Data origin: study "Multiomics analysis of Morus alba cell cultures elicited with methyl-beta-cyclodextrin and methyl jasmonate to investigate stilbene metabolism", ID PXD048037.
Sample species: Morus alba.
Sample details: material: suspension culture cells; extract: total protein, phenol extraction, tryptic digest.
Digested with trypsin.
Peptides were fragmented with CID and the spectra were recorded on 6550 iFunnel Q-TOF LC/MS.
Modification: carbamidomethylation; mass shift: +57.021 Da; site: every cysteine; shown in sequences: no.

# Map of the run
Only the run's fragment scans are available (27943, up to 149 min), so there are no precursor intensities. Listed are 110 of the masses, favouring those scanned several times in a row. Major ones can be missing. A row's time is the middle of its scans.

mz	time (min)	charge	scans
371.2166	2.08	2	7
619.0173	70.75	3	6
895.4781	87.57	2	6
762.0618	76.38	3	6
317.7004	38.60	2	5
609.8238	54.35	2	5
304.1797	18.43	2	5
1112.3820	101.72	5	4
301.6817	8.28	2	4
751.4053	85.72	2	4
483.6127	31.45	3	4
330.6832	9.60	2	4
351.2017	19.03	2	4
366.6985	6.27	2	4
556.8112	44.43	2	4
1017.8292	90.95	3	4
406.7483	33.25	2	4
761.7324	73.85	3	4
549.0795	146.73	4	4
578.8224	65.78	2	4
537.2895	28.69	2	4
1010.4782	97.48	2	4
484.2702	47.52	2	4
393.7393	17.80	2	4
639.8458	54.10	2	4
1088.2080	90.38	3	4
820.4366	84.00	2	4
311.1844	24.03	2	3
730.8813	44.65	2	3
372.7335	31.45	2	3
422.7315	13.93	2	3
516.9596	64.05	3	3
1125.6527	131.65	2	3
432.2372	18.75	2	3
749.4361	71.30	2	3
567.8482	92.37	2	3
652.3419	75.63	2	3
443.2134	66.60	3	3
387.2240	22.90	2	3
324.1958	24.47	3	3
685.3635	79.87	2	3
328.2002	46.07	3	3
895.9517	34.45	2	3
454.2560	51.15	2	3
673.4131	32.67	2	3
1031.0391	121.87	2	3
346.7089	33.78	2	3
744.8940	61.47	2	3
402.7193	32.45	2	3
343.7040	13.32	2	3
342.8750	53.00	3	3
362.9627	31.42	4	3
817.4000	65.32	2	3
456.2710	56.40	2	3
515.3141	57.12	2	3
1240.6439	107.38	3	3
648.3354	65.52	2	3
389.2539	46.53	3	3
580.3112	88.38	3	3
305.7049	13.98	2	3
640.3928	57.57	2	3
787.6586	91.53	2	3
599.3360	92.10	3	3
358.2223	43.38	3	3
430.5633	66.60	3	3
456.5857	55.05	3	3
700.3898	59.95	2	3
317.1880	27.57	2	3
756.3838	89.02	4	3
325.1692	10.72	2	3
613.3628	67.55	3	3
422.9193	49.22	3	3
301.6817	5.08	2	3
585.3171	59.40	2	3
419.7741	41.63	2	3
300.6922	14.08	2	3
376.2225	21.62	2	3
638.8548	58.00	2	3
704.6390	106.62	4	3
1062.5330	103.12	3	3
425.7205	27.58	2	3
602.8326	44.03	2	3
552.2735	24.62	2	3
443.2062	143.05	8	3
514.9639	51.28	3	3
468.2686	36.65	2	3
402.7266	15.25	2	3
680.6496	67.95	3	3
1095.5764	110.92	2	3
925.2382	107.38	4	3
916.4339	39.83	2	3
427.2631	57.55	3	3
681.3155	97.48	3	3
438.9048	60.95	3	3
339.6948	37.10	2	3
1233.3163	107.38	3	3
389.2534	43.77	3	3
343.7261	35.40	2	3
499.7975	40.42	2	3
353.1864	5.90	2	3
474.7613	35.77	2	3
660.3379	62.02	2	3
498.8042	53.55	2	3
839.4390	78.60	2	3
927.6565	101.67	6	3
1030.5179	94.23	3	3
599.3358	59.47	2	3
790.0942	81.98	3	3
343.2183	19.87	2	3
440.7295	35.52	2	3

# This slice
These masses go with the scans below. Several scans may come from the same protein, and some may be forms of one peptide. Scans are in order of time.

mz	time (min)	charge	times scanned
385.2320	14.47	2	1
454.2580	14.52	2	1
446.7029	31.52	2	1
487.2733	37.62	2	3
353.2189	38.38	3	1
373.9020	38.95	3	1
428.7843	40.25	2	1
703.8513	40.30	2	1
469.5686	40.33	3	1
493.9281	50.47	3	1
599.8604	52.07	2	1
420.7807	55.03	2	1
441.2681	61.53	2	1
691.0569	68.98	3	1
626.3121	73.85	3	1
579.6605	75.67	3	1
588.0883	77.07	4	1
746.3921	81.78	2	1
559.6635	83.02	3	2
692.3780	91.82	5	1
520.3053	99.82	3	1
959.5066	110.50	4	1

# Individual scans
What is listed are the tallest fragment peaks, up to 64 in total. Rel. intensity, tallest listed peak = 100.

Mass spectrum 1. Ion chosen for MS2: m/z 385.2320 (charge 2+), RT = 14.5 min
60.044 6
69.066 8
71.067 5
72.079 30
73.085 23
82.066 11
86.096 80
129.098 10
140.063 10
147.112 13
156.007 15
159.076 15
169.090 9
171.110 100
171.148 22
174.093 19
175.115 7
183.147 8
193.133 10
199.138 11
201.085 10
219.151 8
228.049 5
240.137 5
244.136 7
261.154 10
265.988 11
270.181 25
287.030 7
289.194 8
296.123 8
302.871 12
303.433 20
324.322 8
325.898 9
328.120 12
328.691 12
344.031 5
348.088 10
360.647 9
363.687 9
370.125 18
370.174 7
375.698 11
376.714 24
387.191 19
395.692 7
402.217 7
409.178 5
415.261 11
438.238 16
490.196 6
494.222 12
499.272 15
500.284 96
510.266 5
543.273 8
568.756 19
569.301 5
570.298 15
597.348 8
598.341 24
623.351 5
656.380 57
Ion assignments: y1 147.112, y5 500.284, y7 656.380, y7²⁺ 328.691, b2 171.110, b3 270.181, b7 623.351, b5-NH3 438.238, p-NH3²⁺ 376.714, V immonium 72.079, L/I immonium 86.096
Peptide candidates:
  IGVGQPAK 0.65
Protein: Aspartic proteinase nepenthesin-1 (L484_004280, W9QRT3, Morus notabilis), if the peptide is right

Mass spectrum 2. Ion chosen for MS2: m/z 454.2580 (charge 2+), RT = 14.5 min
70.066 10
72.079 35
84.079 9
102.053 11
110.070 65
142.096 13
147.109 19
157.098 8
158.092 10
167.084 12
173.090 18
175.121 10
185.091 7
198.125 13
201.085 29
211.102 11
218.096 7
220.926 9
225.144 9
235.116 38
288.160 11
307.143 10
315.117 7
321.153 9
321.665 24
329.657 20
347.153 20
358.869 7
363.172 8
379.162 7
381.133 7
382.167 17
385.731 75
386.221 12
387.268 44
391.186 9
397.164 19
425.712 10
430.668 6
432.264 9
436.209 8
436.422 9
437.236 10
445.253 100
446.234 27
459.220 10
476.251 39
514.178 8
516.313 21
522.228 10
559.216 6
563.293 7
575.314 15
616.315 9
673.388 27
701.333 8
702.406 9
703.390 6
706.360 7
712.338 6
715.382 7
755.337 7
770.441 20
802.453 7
Ion assignments: y1 175.121, y4 432.264, y6 673.388, y7 770.441, y7²⁺ 385.731, b2 235.116, b3 363.172, b4 476.251, b5 563.293, y1-NH3 158.092, b6-H2O 616.315, b7-H2O 715.382, p-H2O²⁺ 445.253, P immonium 70.066, V immonium 72.079, H immonium 110.070
Peptide candidates:
  HPQISAVR 0.99
Protein: dihydroneopterin aldolase (L484_016900, W9RVJ2, Morus notabilis)

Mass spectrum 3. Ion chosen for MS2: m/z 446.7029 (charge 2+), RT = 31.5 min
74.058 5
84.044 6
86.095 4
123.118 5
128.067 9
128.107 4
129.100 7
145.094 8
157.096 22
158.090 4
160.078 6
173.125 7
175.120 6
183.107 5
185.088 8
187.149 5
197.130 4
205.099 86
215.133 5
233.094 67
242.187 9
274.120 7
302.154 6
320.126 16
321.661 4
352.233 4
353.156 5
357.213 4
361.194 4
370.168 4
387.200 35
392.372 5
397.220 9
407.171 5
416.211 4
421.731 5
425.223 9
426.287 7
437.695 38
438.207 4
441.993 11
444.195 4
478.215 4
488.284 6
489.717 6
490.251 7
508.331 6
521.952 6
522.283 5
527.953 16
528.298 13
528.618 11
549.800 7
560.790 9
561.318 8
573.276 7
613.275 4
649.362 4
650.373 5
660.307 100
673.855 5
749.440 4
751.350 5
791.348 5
Ion assignments: y1 175.120, y3 387.200, y4 573.276, y5 660.307, y6 791.348, b2 233.094, b3 320.126, y1-NH3 158.090, y3-NH3 370.168, a2 205.099, p-H2O²⁺ 437.695, int SW 274.120
Peptide candidates:
  TMSWPDR 0.95
Protein: 1-deoxy-D-xylulose-5-phosphate reductoisomerase (DXR, A0A1D8KVV4, Morus alba)

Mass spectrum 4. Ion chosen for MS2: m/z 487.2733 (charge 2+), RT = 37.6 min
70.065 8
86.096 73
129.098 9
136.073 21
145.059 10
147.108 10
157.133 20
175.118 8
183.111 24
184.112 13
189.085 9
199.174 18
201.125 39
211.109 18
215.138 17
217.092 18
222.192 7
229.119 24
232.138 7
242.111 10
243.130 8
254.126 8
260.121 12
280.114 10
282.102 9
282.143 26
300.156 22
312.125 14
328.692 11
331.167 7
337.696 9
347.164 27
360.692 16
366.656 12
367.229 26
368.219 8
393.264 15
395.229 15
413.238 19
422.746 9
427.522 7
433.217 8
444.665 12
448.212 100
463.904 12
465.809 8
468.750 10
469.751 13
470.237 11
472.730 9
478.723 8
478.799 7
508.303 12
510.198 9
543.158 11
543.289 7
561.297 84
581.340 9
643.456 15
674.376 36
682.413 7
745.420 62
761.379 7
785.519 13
Ion assignments: y1 175.118, y2 232.138, y3 347.164, y4 448.212, y5 561.297, y6 674.376, y6²⁺ 337.696, y7 745.420, y8²⁺ 422.746, b2 229.119, b3 300.156, b4 413.238, y5-H2O 543.289, y6-H2O²⁺ 328.692, b2-H2O 211.109, b3-H2O 282.143, b4-H2O 395.229, b5-H2O 508.303, a2 201.125, int LT 215.138, L/I immonium 86.096
Peptide candidates:
  EVALLTDGR 0.90
Protein: dihydroxy-acid dehydratase (L484_017928, W9R9B5, Morus notabilis)

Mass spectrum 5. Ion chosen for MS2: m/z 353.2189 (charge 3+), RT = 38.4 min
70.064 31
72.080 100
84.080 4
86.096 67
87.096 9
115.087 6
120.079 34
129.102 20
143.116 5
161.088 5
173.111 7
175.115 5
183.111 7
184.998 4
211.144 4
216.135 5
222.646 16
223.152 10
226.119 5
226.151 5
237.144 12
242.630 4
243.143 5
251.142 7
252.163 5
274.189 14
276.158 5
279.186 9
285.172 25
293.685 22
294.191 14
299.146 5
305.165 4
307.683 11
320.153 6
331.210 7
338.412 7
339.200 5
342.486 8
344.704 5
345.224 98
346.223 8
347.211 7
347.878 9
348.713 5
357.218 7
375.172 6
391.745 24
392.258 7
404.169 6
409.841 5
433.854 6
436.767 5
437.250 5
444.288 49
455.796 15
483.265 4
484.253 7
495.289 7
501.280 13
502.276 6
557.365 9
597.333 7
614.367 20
Ion assignments: y1 175.115, y2 274.189, y3 345.224, y4 444.288, y4²⁺ 222.646, y5 557.365, y5²⁺ 279.186, y7²⁺ 391.745, y8²⁺ 455.796, b4 501.280, b4²⁺ 251.142, b5 614.367, b5²⁺ 307.683, b6²⁺ 357.218, b4-H2O 483.265, b4-NH3 484.253, b4-NH3²⁺ 242.630, b5-NH3 597.333, b6-NH3²⁺ 348.713, p-H2O³⁺ 347.211, int PQ 226.119, int KP 226.151, int PQI 339.200, P immonium 70.064, V immonium 72.080, K-NH3 immonium 84.080, L/I immonium 86.096, F immonium 120.079
Peptide candidates:
  FKPQIVAVR 0.90
Protein: 1-deoxy-D-xylulose-5-phosphate reductoisomerase (DXR, A0A1D8KVV4, Morus alba)

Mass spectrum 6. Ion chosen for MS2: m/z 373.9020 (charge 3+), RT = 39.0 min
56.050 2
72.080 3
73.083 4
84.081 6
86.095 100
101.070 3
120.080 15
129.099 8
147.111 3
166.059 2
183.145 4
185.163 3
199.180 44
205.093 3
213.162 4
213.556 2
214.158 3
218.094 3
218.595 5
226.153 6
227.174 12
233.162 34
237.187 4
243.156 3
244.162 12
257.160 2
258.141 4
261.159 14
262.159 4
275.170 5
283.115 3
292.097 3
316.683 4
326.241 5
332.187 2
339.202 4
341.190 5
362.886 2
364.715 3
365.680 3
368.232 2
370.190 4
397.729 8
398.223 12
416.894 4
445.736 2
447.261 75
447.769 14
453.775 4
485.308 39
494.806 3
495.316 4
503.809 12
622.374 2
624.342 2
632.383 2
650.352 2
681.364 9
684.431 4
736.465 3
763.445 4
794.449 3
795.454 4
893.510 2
Ion assignments: y1 147.111, y2 244.162, y6 624.342, y7 681.364, y7²⁺ 341.190, y8 794.449, y8²⁺ 397.729, y9 893.510, y9²⁺ 447.261, y10²⁺ 503.809, b2 227.174, b3 326.241, y2-H2O 226.153, y7-H2O²⁺ 332.187, y10-H2O²⁺ 494.806, a2 199.180, p-NH3³⁺ 368.232, V immonium 72.080, K-NH3 immonium 84.081, L/I immonium 86.095
Peptide candidates:
  IIVLGHSGVPK 0.99
Protein: Glucosidase II subunit alpha (L484_014726, W9R074, Morus notabilis)

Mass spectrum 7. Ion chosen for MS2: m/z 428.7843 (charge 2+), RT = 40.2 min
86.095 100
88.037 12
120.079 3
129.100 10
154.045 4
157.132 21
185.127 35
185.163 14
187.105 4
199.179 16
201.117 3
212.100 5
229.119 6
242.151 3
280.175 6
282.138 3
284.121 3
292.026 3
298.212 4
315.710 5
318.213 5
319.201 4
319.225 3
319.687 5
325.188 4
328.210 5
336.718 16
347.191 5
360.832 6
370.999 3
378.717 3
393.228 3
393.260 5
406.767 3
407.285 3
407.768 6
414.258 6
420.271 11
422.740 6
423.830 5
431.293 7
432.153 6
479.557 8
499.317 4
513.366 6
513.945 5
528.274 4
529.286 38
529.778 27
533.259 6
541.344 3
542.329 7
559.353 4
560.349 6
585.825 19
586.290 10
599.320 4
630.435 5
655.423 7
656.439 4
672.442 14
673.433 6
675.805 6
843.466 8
Ion assignments: y2 318.213, y3 431.293, y4 559.353, y4²⁺ 280.175, y5 672.442, y5²⁺ 336.718, y6²⁺ 393.260, b2 185.127, b3 298.212, y1-H2O 129.100, y4-H2O 541.344, y4-NH3 542.329, y5-NH3 655.423, y5-NH3²⁺ 328.210, a2 157.132, p-NH3²⁺ 420.271, int LQ 242.151, L/I immonium 86.095
Peptide candidates:
  ALLQIK[Carbamyl]K 0.80
  ALLQIKK[Carbamyl] 0.10
Protein: Polygalacturonase inhibitor (L484_028061, W9SWB8, Morus notabilis)

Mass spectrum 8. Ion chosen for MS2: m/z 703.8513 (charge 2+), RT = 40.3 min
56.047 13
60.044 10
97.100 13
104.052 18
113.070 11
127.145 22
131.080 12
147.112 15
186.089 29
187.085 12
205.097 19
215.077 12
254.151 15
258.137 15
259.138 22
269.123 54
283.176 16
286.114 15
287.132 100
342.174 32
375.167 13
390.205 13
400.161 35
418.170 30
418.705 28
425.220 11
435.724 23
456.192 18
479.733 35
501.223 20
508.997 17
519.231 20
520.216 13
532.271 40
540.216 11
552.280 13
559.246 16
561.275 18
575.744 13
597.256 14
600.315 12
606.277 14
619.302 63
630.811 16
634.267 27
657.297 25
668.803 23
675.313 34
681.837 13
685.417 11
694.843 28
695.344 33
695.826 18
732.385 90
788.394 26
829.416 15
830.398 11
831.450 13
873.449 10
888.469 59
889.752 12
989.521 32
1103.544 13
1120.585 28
Ion assignments: y1 147.112, y3 390.205, y5 532.271, y6 619.302, y7 732.385, y8 831.450, y9 888.469, y10 989.521, y11 1120.585, b3 186.089, b4 287.132, b5 418.170, b6 519.231, b8 675.313, b9 788.394, y11-NH3 1103.544, y11-NH3²⁺ 552.280, y13-H2O²⁺ 630.811, b4-H2O 269.123, b5-H2O 400.161, b8-H2O 657.297, a4 259.138, p-H2O²⁺ 694.843, p-NH3²⁺ 695.344, S immonium 60.044, M immonium 104.052
Peptide candidates:
  AGGTMTGVLSAANEK 0.99
Protein: 1-deoxy-D-xylulose-5-phosphate reductoisomerase (DXR, A0A1D8KVV4, Morus alba)

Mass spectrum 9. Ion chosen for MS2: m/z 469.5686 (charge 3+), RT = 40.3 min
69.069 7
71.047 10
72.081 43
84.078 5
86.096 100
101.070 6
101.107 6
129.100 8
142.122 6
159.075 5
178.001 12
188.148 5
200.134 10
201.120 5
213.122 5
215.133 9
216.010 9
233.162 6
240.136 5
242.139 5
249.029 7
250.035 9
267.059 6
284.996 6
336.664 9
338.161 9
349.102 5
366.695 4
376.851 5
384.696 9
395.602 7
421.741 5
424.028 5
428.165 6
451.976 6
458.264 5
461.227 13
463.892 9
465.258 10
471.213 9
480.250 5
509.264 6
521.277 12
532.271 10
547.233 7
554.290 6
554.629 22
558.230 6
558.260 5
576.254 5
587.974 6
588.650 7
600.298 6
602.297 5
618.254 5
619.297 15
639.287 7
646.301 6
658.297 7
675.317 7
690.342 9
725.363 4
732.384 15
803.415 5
Same neutral mass as scan 8, in a different charge state and at about the same time. The peaks in common include scan 8's b8, y5, y6 and y7.
Ion assignments: y4 461.227, y5 532.271, y6 619.297, y7 732.384, y7²⁺ 366.695, b7 576.254, b8 675.317, y1-H2O 129.100, y12-H2O²⁺ 602.297, b7-H2O 558.230, a2 101.070, p-NH3³⁺ 463.892, V immonium 72.081, L/I immonium 86.096, K immonium 101.107
Peptide candidates:
  AGGTMTGVLSAANEK 0.90
Protein: 1-deoxy-D-xylulose-5-phosphate reductoisomerase (DXR, A0A1D8KVV4, Morus alba)

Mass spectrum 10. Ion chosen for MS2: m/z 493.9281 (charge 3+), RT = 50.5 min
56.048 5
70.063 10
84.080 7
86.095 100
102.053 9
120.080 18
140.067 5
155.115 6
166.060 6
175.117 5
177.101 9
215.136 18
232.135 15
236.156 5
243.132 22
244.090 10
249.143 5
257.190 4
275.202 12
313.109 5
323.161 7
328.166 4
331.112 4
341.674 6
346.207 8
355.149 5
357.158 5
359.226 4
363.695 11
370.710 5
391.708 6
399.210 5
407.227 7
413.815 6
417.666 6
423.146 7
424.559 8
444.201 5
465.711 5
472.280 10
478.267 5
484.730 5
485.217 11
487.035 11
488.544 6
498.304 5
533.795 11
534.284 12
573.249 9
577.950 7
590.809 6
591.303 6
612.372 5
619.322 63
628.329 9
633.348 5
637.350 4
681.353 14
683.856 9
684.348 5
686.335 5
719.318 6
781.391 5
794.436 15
Ion assignments: y5 534.284, y6 681.353, y7 794.436, y11²⁺ 590.809, y12²⁺ 619.322, b2 243.132, b6 573.249, b7 686.335, a2 215.136, int GDA 244.090, K-NH3 immonium 84.080, L/I immonium 86.095, E immonium 102.053, F immonium 120.080
Peptide candidates:
  LEGDASLLFGSDKK 0.99
Protein: Polygalacturonase inhibitor (L484_028061, W9SWB8, Morus notabilis)

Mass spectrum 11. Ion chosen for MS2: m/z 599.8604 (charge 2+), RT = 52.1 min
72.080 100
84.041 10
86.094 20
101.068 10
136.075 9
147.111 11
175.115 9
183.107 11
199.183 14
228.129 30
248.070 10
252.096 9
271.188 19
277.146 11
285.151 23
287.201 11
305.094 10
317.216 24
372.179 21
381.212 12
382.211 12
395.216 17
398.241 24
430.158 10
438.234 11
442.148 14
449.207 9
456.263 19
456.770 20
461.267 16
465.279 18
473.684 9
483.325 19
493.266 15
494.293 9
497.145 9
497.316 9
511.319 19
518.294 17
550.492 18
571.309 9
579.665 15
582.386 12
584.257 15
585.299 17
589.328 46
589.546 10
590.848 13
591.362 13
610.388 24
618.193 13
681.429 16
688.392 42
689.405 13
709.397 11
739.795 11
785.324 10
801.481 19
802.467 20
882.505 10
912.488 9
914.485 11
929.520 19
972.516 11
Ion assignments: y1 147.111, y3 317.216, y5 461.267, y6 518.294, y7 589.328, y8 688.392, y9 801.481, y10²⁺ 465.279, b4 398.241, b5 511.319, b6 610.388, b7 681.429, b10 882.505, y7-H2O 571.309, y10-H2O²⁺ 456.263, b4-NH3 381.212, b5-NH3 494.293, a5 483.325, p-H2O²⁺ 590.848, V immonium 72.080, L/I immonium 86.094
Peptide candidates:
  LGVQLVAGGSGIK 0.99
Protein: D-3-phosphoglycerate dehydrogenase (L484_004985, W9S6H0, Morus notabilis)

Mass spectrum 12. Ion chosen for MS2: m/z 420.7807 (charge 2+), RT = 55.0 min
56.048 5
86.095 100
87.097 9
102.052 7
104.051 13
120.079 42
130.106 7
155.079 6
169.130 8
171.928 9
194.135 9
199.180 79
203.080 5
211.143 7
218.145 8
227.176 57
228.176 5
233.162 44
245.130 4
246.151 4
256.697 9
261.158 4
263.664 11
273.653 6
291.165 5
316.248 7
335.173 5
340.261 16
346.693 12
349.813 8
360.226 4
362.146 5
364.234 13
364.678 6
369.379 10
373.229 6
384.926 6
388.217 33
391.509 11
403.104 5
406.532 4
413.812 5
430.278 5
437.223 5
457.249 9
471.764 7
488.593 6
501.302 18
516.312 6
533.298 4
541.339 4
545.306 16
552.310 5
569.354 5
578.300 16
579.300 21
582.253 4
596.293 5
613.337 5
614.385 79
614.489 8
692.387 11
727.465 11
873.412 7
Ion assignments: y3 291.165, y4 388.217, y5 501.302, y6 614.385, y7 727.465, y7²⁺ 364.234, b2 227.176, b3 340.261, a2 199.180, int IP 211.143, L/I immonium 86.095, L/I immonium iso1 87.097
Peptide candidates:
  LLLIPGSK 0.98
Protein: Delta-1-pyrroline-5-carboxylate dehydrogenase 12A1 (L484_007630, W9QIA3, Morus notabilis)

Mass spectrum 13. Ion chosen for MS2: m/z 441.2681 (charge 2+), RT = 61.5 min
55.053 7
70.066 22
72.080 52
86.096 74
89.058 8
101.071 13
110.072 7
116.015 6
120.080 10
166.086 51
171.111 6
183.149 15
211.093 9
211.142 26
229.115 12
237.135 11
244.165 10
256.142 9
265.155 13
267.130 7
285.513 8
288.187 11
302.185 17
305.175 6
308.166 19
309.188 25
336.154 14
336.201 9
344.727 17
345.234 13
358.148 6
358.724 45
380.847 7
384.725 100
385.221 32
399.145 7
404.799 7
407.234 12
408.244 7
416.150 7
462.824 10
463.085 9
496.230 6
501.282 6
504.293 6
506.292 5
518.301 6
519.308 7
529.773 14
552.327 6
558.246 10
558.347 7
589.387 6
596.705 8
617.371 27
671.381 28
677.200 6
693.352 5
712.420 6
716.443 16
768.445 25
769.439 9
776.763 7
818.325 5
Ion assignments: y1 166.086, y2 265.155, y4 501.282, y6 671.381, y6²⁺ 336.201, y7 768.445, y7²⁺ 384.725, b2 211.142, b5 518.301, b6 617.371, b6²⁺ 309.188, b7 716.443, b7²⁺ 358.724, a2 183.149, int VA 171.111, int HV 237.135, int PVAHV 504.293, P immonium 70.066, V immonium 72.080, L/I immonium 86.096, H immonium 110.072, F immonium 120.080
Peptide candidates:
  LPVAHVVF 0.95
Protein: Macro domain-containing protein (L484_003426, W9S9J7, Morus notabilis)

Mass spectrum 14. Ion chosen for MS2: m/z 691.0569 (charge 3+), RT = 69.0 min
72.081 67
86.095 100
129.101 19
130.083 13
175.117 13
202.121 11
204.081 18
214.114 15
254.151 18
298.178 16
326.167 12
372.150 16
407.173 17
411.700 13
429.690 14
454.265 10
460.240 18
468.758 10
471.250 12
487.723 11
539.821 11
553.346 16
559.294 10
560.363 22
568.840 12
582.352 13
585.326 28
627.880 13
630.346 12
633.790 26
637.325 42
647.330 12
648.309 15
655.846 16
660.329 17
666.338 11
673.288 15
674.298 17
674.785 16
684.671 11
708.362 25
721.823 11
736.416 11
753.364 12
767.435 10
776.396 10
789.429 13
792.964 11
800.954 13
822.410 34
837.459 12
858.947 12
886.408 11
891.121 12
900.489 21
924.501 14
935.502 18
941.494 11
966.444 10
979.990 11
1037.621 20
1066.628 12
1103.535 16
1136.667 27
Ion assignments: y7 637.325, y8 708.362, y9 822.410, y9²⁺ 411.700, y10 935.502, y16²⁺ 800.954, y18²⁺ 900.489, b5 471.250, b9 924.501, b11 1136.667, b11²⁺ 568.840, y1-H2O 129.101, b3-H2O 254.151, int PDL 326.167, int LKPD 454.265, V immonium 72.081, L/I immonium 86.095
Peptide candidates:
  ASIQALKPDLVINAGTAGGFK 0.90
Protein: 5'-methylthioadenosine/S-adenosylhomocysteine nucleosidase 2 (L484_003229, W9R224, Morus notabilis)

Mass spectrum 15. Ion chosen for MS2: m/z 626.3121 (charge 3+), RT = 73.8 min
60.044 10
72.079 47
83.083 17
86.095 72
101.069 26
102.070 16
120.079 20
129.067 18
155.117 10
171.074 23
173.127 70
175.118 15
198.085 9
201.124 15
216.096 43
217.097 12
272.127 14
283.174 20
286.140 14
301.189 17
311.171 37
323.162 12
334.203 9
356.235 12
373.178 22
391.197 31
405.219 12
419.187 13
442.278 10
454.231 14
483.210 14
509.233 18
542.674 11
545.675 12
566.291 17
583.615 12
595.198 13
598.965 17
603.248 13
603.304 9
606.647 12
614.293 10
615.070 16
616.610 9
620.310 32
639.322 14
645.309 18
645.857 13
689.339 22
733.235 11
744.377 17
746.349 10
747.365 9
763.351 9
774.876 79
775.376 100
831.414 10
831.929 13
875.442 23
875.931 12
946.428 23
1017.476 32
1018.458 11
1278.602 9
Ion assignments: y1 175.118, y5 645.309, y5²⁺ 323.162, y6 744.377, y8 946.428, y9 1017.476, y9²⁺ 509.233, y11²⁺ 639.322, y14²⁺ 774.876, y15²⁺ 831.414, b2 129.067, b3 216.096, b8 747.365, b3-H2O 198.085, b4-H2O 311.171, b6-H2O 483.210, a2 101.069, p-H2O³⁺ 620.310, int SI-CO 173.127, int SI 201.124, int IGD 286.140, S immonium 60.044, V immonium 72.079, L/I immonium 86.095, F immonium 120.079, b3 iso1 217.097, y14²⁺ iso1 775.376
Peptide candidates:
  GASIGDVFIASDVAFHDR 0.99
Protein: 5'-methylthioadenosine/S-adenosylhomocysteine nucleosidase 2 (L484_003229, W9R224, Morus notabilis)

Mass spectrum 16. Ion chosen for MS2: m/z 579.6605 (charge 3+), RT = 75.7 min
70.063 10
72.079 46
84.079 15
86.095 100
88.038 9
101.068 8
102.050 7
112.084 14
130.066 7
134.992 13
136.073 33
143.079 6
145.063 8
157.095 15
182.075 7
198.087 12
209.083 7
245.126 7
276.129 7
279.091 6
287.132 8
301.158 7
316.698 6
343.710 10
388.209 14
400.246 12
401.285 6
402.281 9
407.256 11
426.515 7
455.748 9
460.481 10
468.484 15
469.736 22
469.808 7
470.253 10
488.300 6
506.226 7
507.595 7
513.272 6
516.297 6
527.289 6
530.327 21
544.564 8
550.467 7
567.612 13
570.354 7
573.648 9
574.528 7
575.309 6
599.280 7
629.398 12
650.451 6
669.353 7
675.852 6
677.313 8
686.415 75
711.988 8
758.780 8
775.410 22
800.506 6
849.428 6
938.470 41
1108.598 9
Ion assignments: y3 401.285, y4 530.327, y5 629.398, y6 686.415, y6²⁺ 343.710, b8 775.410, b8²⁺ 388.209, b9 938.470, b9²⁺ 469.736, b11 1108.598, p-H2O³⁺ 573.648, int GV 157.095, P immonium 70.063, V immonium 72.079, L/I immonium 86.095, D immonium 88.038, Y immonium 136.073
Peptide candidates:
  VAVHGPVDYLGVEILR 0.85
Protein: dihydroneopterin aldolase (L484_016900, W9RVJ2, Morus notabilis)

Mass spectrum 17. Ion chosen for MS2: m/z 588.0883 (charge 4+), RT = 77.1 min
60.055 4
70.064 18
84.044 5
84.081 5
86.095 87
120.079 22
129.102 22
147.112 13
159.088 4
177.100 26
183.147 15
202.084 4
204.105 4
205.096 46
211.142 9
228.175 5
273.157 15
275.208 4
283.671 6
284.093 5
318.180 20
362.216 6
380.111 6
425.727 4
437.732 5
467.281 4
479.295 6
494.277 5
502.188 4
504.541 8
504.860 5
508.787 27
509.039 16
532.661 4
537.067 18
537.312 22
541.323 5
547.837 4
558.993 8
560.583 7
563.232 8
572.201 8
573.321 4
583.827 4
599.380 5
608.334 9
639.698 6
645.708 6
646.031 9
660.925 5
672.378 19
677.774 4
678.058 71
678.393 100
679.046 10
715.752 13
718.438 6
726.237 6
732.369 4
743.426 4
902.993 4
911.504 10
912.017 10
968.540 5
Ion assignments: y1 147.112, y2 275.208, y5 599.380, y9²⁺ 547.837, y11²⁺ 660.925, y12²⁺ 718.438, y12³⁺ 479.295, y16²⁺ 911.504, y17³⁺ 645.708, y18³⁺ 678.058, y19³⁺ 715.752, y19⁴⁺ 537.067, b2 205.096, b3 318.180, y1-H2O 129.102, y16-NH3²⁺ 902.993, a2 177.100, p-NH3⁴⁺ 583.827, int SN 202.084, P immonium 70.064, E-H2O immonium 84.044, K-NH3 immonium 84.081, L/I immonium 86.095, F immonium 120.079, y18³⁺ iso1 678.393
Peptide candidates:
  GFLPLSNGQDIIRPLENPIKK 0.99
Protein: dihydroxy-acid dehydratase (L484_017928, W9R9B5, Morus notabilis)

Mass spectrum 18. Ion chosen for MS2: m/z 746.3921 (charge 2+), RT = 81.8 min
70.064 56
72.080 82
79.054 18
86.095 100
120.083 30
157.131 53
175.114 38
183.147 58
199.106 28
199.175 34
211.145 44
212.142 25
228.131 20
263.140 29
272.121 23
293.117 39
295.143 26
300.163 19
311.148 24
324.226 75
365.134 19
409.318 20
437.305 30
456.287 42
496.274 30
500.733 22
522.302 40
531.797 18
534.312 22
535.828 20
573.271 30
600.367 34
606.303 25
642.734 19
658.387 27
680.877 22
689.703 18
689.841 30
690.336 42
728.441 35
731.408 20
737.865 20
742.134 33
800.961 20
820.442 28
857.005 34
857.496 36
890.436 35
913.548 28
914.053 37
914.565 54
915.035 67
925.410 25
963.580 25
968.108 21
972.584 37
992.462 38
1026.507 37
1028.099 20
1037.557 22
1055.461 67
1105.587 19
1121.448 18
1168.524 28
Ion assignments: y4 573.271, y8 1055.461, y9 1168.524, y11²⁺ 689.841, b2 211.145, b3 324.226, b4 437.305, b5 600.367, b9 1105.587, a2 183.147, a4 409.318, p-NH3²⁺ 737.865, P immonium 70.064, L/I immonium 86.095
Peptide candidates:
  LPILYTMSWPDR 0.99
Protein: 1-deoxy-D-xylulose-5-phosphate reductoisomerase (DXR, A0A1D8KVV4, Morus alba)

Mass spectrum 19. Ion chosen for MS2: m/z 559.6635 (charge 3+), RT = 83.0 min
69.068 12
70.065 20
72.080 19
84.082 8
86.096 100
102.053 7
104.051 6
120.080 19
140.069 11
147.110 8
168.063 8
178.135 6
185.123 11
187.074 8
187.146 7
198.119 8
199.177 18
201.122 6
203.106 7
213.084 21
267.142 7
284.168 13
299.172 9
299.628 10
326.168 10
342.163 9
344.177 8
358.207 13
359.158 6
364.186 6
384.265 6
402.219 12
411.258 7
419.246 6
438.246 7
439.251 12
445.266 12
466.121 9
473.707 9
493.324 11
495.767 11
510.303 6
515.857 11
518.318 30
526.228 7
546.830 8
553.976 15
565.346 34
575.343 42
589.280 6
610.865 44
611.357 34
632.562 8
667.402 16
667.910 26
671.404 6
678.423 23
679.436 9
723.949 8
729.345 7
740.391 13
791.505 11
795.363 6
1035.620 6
Ion assignments: y2 284.168, y5 565.346, y6 678.423, y7 791.505, y9 1035.620, y9²⁺ 518.318, y10²⁺ 546.830, y11²⁺ 575.343, y12²⁺ 610.865, y13²⁺ 667.402, y13³⁺ 445.266, y14²⁺ 723.949, b3 344.177, y2-NH3 267.142, b2-H2O 213.084, b3-H2O 326.168, b4-H2O 439.251, a1 102.053, a2 203.106, p-NH3³⁺ 553.976, int IAGG 299.172, P immonium 70.065, L/I immonium 86.096, F immonium 120.080
Peptide candidates:
  ETLIAGGPFILPLAHK 0.99
Protein: 1-deoxy-D-xylulose-5-phosphate reductoisomerase (DXR, A0A1D8KVV4, Morus alba)

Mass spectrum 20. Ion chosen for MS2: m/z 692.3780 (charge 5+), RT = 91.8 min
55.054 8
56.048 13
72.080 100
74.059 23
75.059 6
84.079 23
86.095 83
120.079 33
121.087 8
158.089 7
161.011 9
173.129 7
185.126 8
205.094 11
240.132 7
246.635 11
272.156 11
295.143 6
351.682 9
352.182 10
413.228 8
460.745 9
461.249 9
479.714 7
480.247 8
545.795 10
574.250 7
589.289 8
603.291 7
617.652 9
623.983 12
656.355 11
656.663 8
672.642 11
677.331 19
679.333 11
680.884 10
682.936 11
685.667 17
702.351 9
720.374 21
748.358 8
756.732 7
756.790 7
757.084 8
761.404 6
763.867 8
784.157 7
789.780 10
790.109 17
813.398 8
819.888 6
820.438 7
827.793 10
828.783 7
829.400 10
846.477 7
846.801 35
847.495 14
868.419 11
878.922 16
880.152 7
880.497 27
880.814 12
Ion assignments: none made
Peptide candidates: unidentified

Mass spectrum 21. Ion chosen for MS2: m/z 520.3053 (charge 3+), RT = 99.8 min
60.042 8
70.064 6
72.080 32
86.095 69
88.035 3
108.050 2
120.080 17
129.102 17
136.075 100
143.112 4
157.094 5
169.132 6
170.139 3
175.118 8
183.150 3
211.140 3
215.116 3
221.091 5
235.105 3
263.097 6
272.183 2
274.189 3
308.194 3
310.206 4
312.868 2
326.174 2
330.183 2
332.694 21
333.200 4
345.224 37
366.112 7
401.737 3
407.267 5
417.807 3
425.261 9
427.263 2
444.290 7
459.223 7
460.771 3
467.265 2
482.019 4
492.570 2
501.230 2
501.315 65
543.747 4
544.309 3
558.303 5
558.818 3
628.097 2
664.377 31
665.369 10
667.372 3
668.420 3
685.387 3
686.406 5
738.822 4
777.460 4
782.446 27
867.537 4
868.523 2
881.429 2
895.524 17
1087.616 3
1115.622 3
Ion assignments: y1 175.118, y3 345.224, y4 444.290, y5 501.315, y6 664.377, y6²⁺ 332.694, y7 777.460, b2 211.140, b7 782.446, b8 895.524, b10 1115.622, y4-NH3 427.263, a2 183.150, a8 867.537, a10 1087.616, int YG 221.091, int PIP 308.194, int PIPV 407.267, int PVFD 459.223, P immonium 70.064, V immonium 72.080, L/I immonium 86.095, F immonium 120.080, Y immonium 136.075
Peptide candidates:
  IPIPVFDLYGVGLR 0.99
Protein: 5'-methylthioadenosine/S-adenosylhomocysteine nucleosidase 2 (L484_003229, W9R224, Morus notabilis)

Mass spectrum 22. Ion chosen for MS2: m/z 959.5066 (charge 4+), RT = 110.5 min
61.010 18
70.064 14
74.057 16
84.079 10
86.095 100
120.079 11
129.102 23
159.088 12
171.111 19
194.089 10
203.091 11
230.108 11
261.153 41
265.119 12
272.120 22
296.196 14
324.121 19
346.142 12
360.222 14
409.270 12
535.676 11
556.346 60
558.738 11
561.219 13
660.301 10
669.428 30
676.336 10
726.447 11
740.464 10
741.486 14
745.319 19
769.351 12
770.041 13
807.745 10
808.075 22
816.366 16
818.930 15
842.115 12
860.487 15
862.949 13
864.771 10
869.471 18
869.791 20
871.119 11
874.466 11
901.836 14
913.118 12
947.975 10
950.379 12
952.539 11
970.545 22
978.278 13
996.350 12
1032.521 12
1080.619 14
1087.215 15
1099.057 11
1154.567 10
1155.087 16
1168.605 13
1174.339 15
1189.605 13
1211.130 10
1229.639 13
Ion assignments: y2 261.153, y3 360.222, y5 556.346, y6 669.428, y7 740.464, y9 970.545, y11 1229.639, b6 561.219, b9 816.366, b23²⁺ 1154.567, b24²⁺ 1211.130, y1-H2O 129.102, y9-H2O 952.539, y10-H2O 1080.619, int AEA 272.120, int PVV 296.196, P immonium 70.064, L/I immonium 86.095
Peptide candidates:
  SDASAEAIAGNEPQDRPISTALIIIAMQTEALPVVNK with an M+1 precursor 0.90
Protein: 5'-methylthioadenosine/S-adenosylhomocysteine nucleosidase 2 (L484_003229, W9R224, Morus notabilis)

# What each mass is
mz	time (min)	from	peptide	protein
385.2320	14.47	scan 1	IGVGQPAK (uncertain)	Aspartic proteinase nepenthesin-1 (W9QRT3), if the peptide is right
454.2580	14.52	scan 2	HPQISAVR	dihydroneopterin aldolase (W9RVJ2)
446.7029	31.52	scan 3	TMSWPDR	DXR
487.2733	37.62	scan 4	EVALLTDGR	dihydroxy-acid dehydratase (W9R9B5)
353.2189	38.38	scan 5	FKPQIVAVR	DXR
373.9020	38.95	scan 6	IIVLGHSGVPK	Glucosidase II subunit alpha (W9R074)
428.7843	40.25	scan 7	ALLQIK[Carbamyl]K (site uncertain)	Polygalacturonase inhibitor (W9SWB8)
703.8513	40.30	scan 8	AGGTMTGVLSAANEK	DXR
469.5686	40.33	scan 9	AGGTMTGVLSAANEK	DXR
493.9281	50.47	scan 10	LEGDASLLFGSDKK	Polygalacturonase inhibitor (W9SWB8)
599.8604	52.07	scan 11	LGVQLVAGGSGIK	D-3-phosphoglycerate dehydrogenase (W9S6H0)
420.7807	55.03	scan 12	LLLIPGSK	Delta-1-pyrroline-5-carboxylate dehydrogenase 12A1 (W9QIA3)
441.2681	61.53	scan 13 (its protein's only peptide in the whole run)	LPVAHVVF	Macro domain-containing protein (W9S9J7) (rests on one peptide)
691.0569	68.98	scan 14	ASIQALKPDLVINAGTAGGFK	5'-methylthioadenosine/S-adenosylhomocysteine nucleosidase 2 (W9R224)
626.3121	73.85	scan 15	GASIGDVFIASDVAFHDR	5'-methylthioadenosine/S-adenosylhomocysteine nucleosidase 2 (W9R224)
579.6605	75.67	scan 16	VAVHGPVDYLGVEILR	dihydroneopterin aldolase (W9RVJ2)
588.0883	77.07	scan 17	GFLPLSNGQDIIRPLENPIKK	dihydroxy-acid dehydratase (W9R9B5)
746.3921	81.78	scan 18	LPILYTMSWPDR	DXR
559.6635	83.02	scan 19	ETLIAGGPFILPLAHK	DXR
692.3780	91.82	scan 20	not assigned	-
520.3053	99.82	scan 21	IPIPVFDLYGVGLR	5'-methylthioadenosine/S-adenosylhomocysteine nucleosidase 2 (W9R224)
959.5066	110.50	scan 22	SDASAEAIAGNEPQDRPISTALIIIAMQTEALPVVNK with an M+1 precursor	5'-methylthioadenosine/S-adenosylhomocysteine nucleosidase 2 (W9R224)

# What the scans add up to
- Scans 2 and 16: 2 peptides of dihydroneopterin aldolase (L484_016900, W9RVJ2, Morus notabilis). These scans cover residues 54-61 and 69-84 of its 92 residues.
- Scans 3, 5, 8, 9, 18 and 19: 5 peptides of 1-deoxy-D-xylulose-5-phosphate reductoisomerase (DXR, A0A1D8KVV4, Morus alba). These scans cover residues 122-130, 199-214, 341-352 and 393-407 of its 471 residues.
- Scans 4 and 17: 2 peptides of dihydroxy-acid dehydratase (L484_017928, W9R9B5, Morus notabilis). These scans cover residues 403-423 and 511-519 of its 606 residues.
- Scans 7 and 10: 2 peptides of Polygalacturonase inhibitor (L484_028061, W9SWB8, Morus notabilis). These scans cover residues 34-40 and 227-240 of its 332 residues.
- Scans 14, 15, 21 and 22: 4 peptides of 5'-methylthioadenosine/S-adenosylhomocysteine nucleosidase 2 (L484_003229, W9R224, Morus notabilis). These scans cover residues 8-44, 100-120, 123-140 and 142-155 of its 266 residues.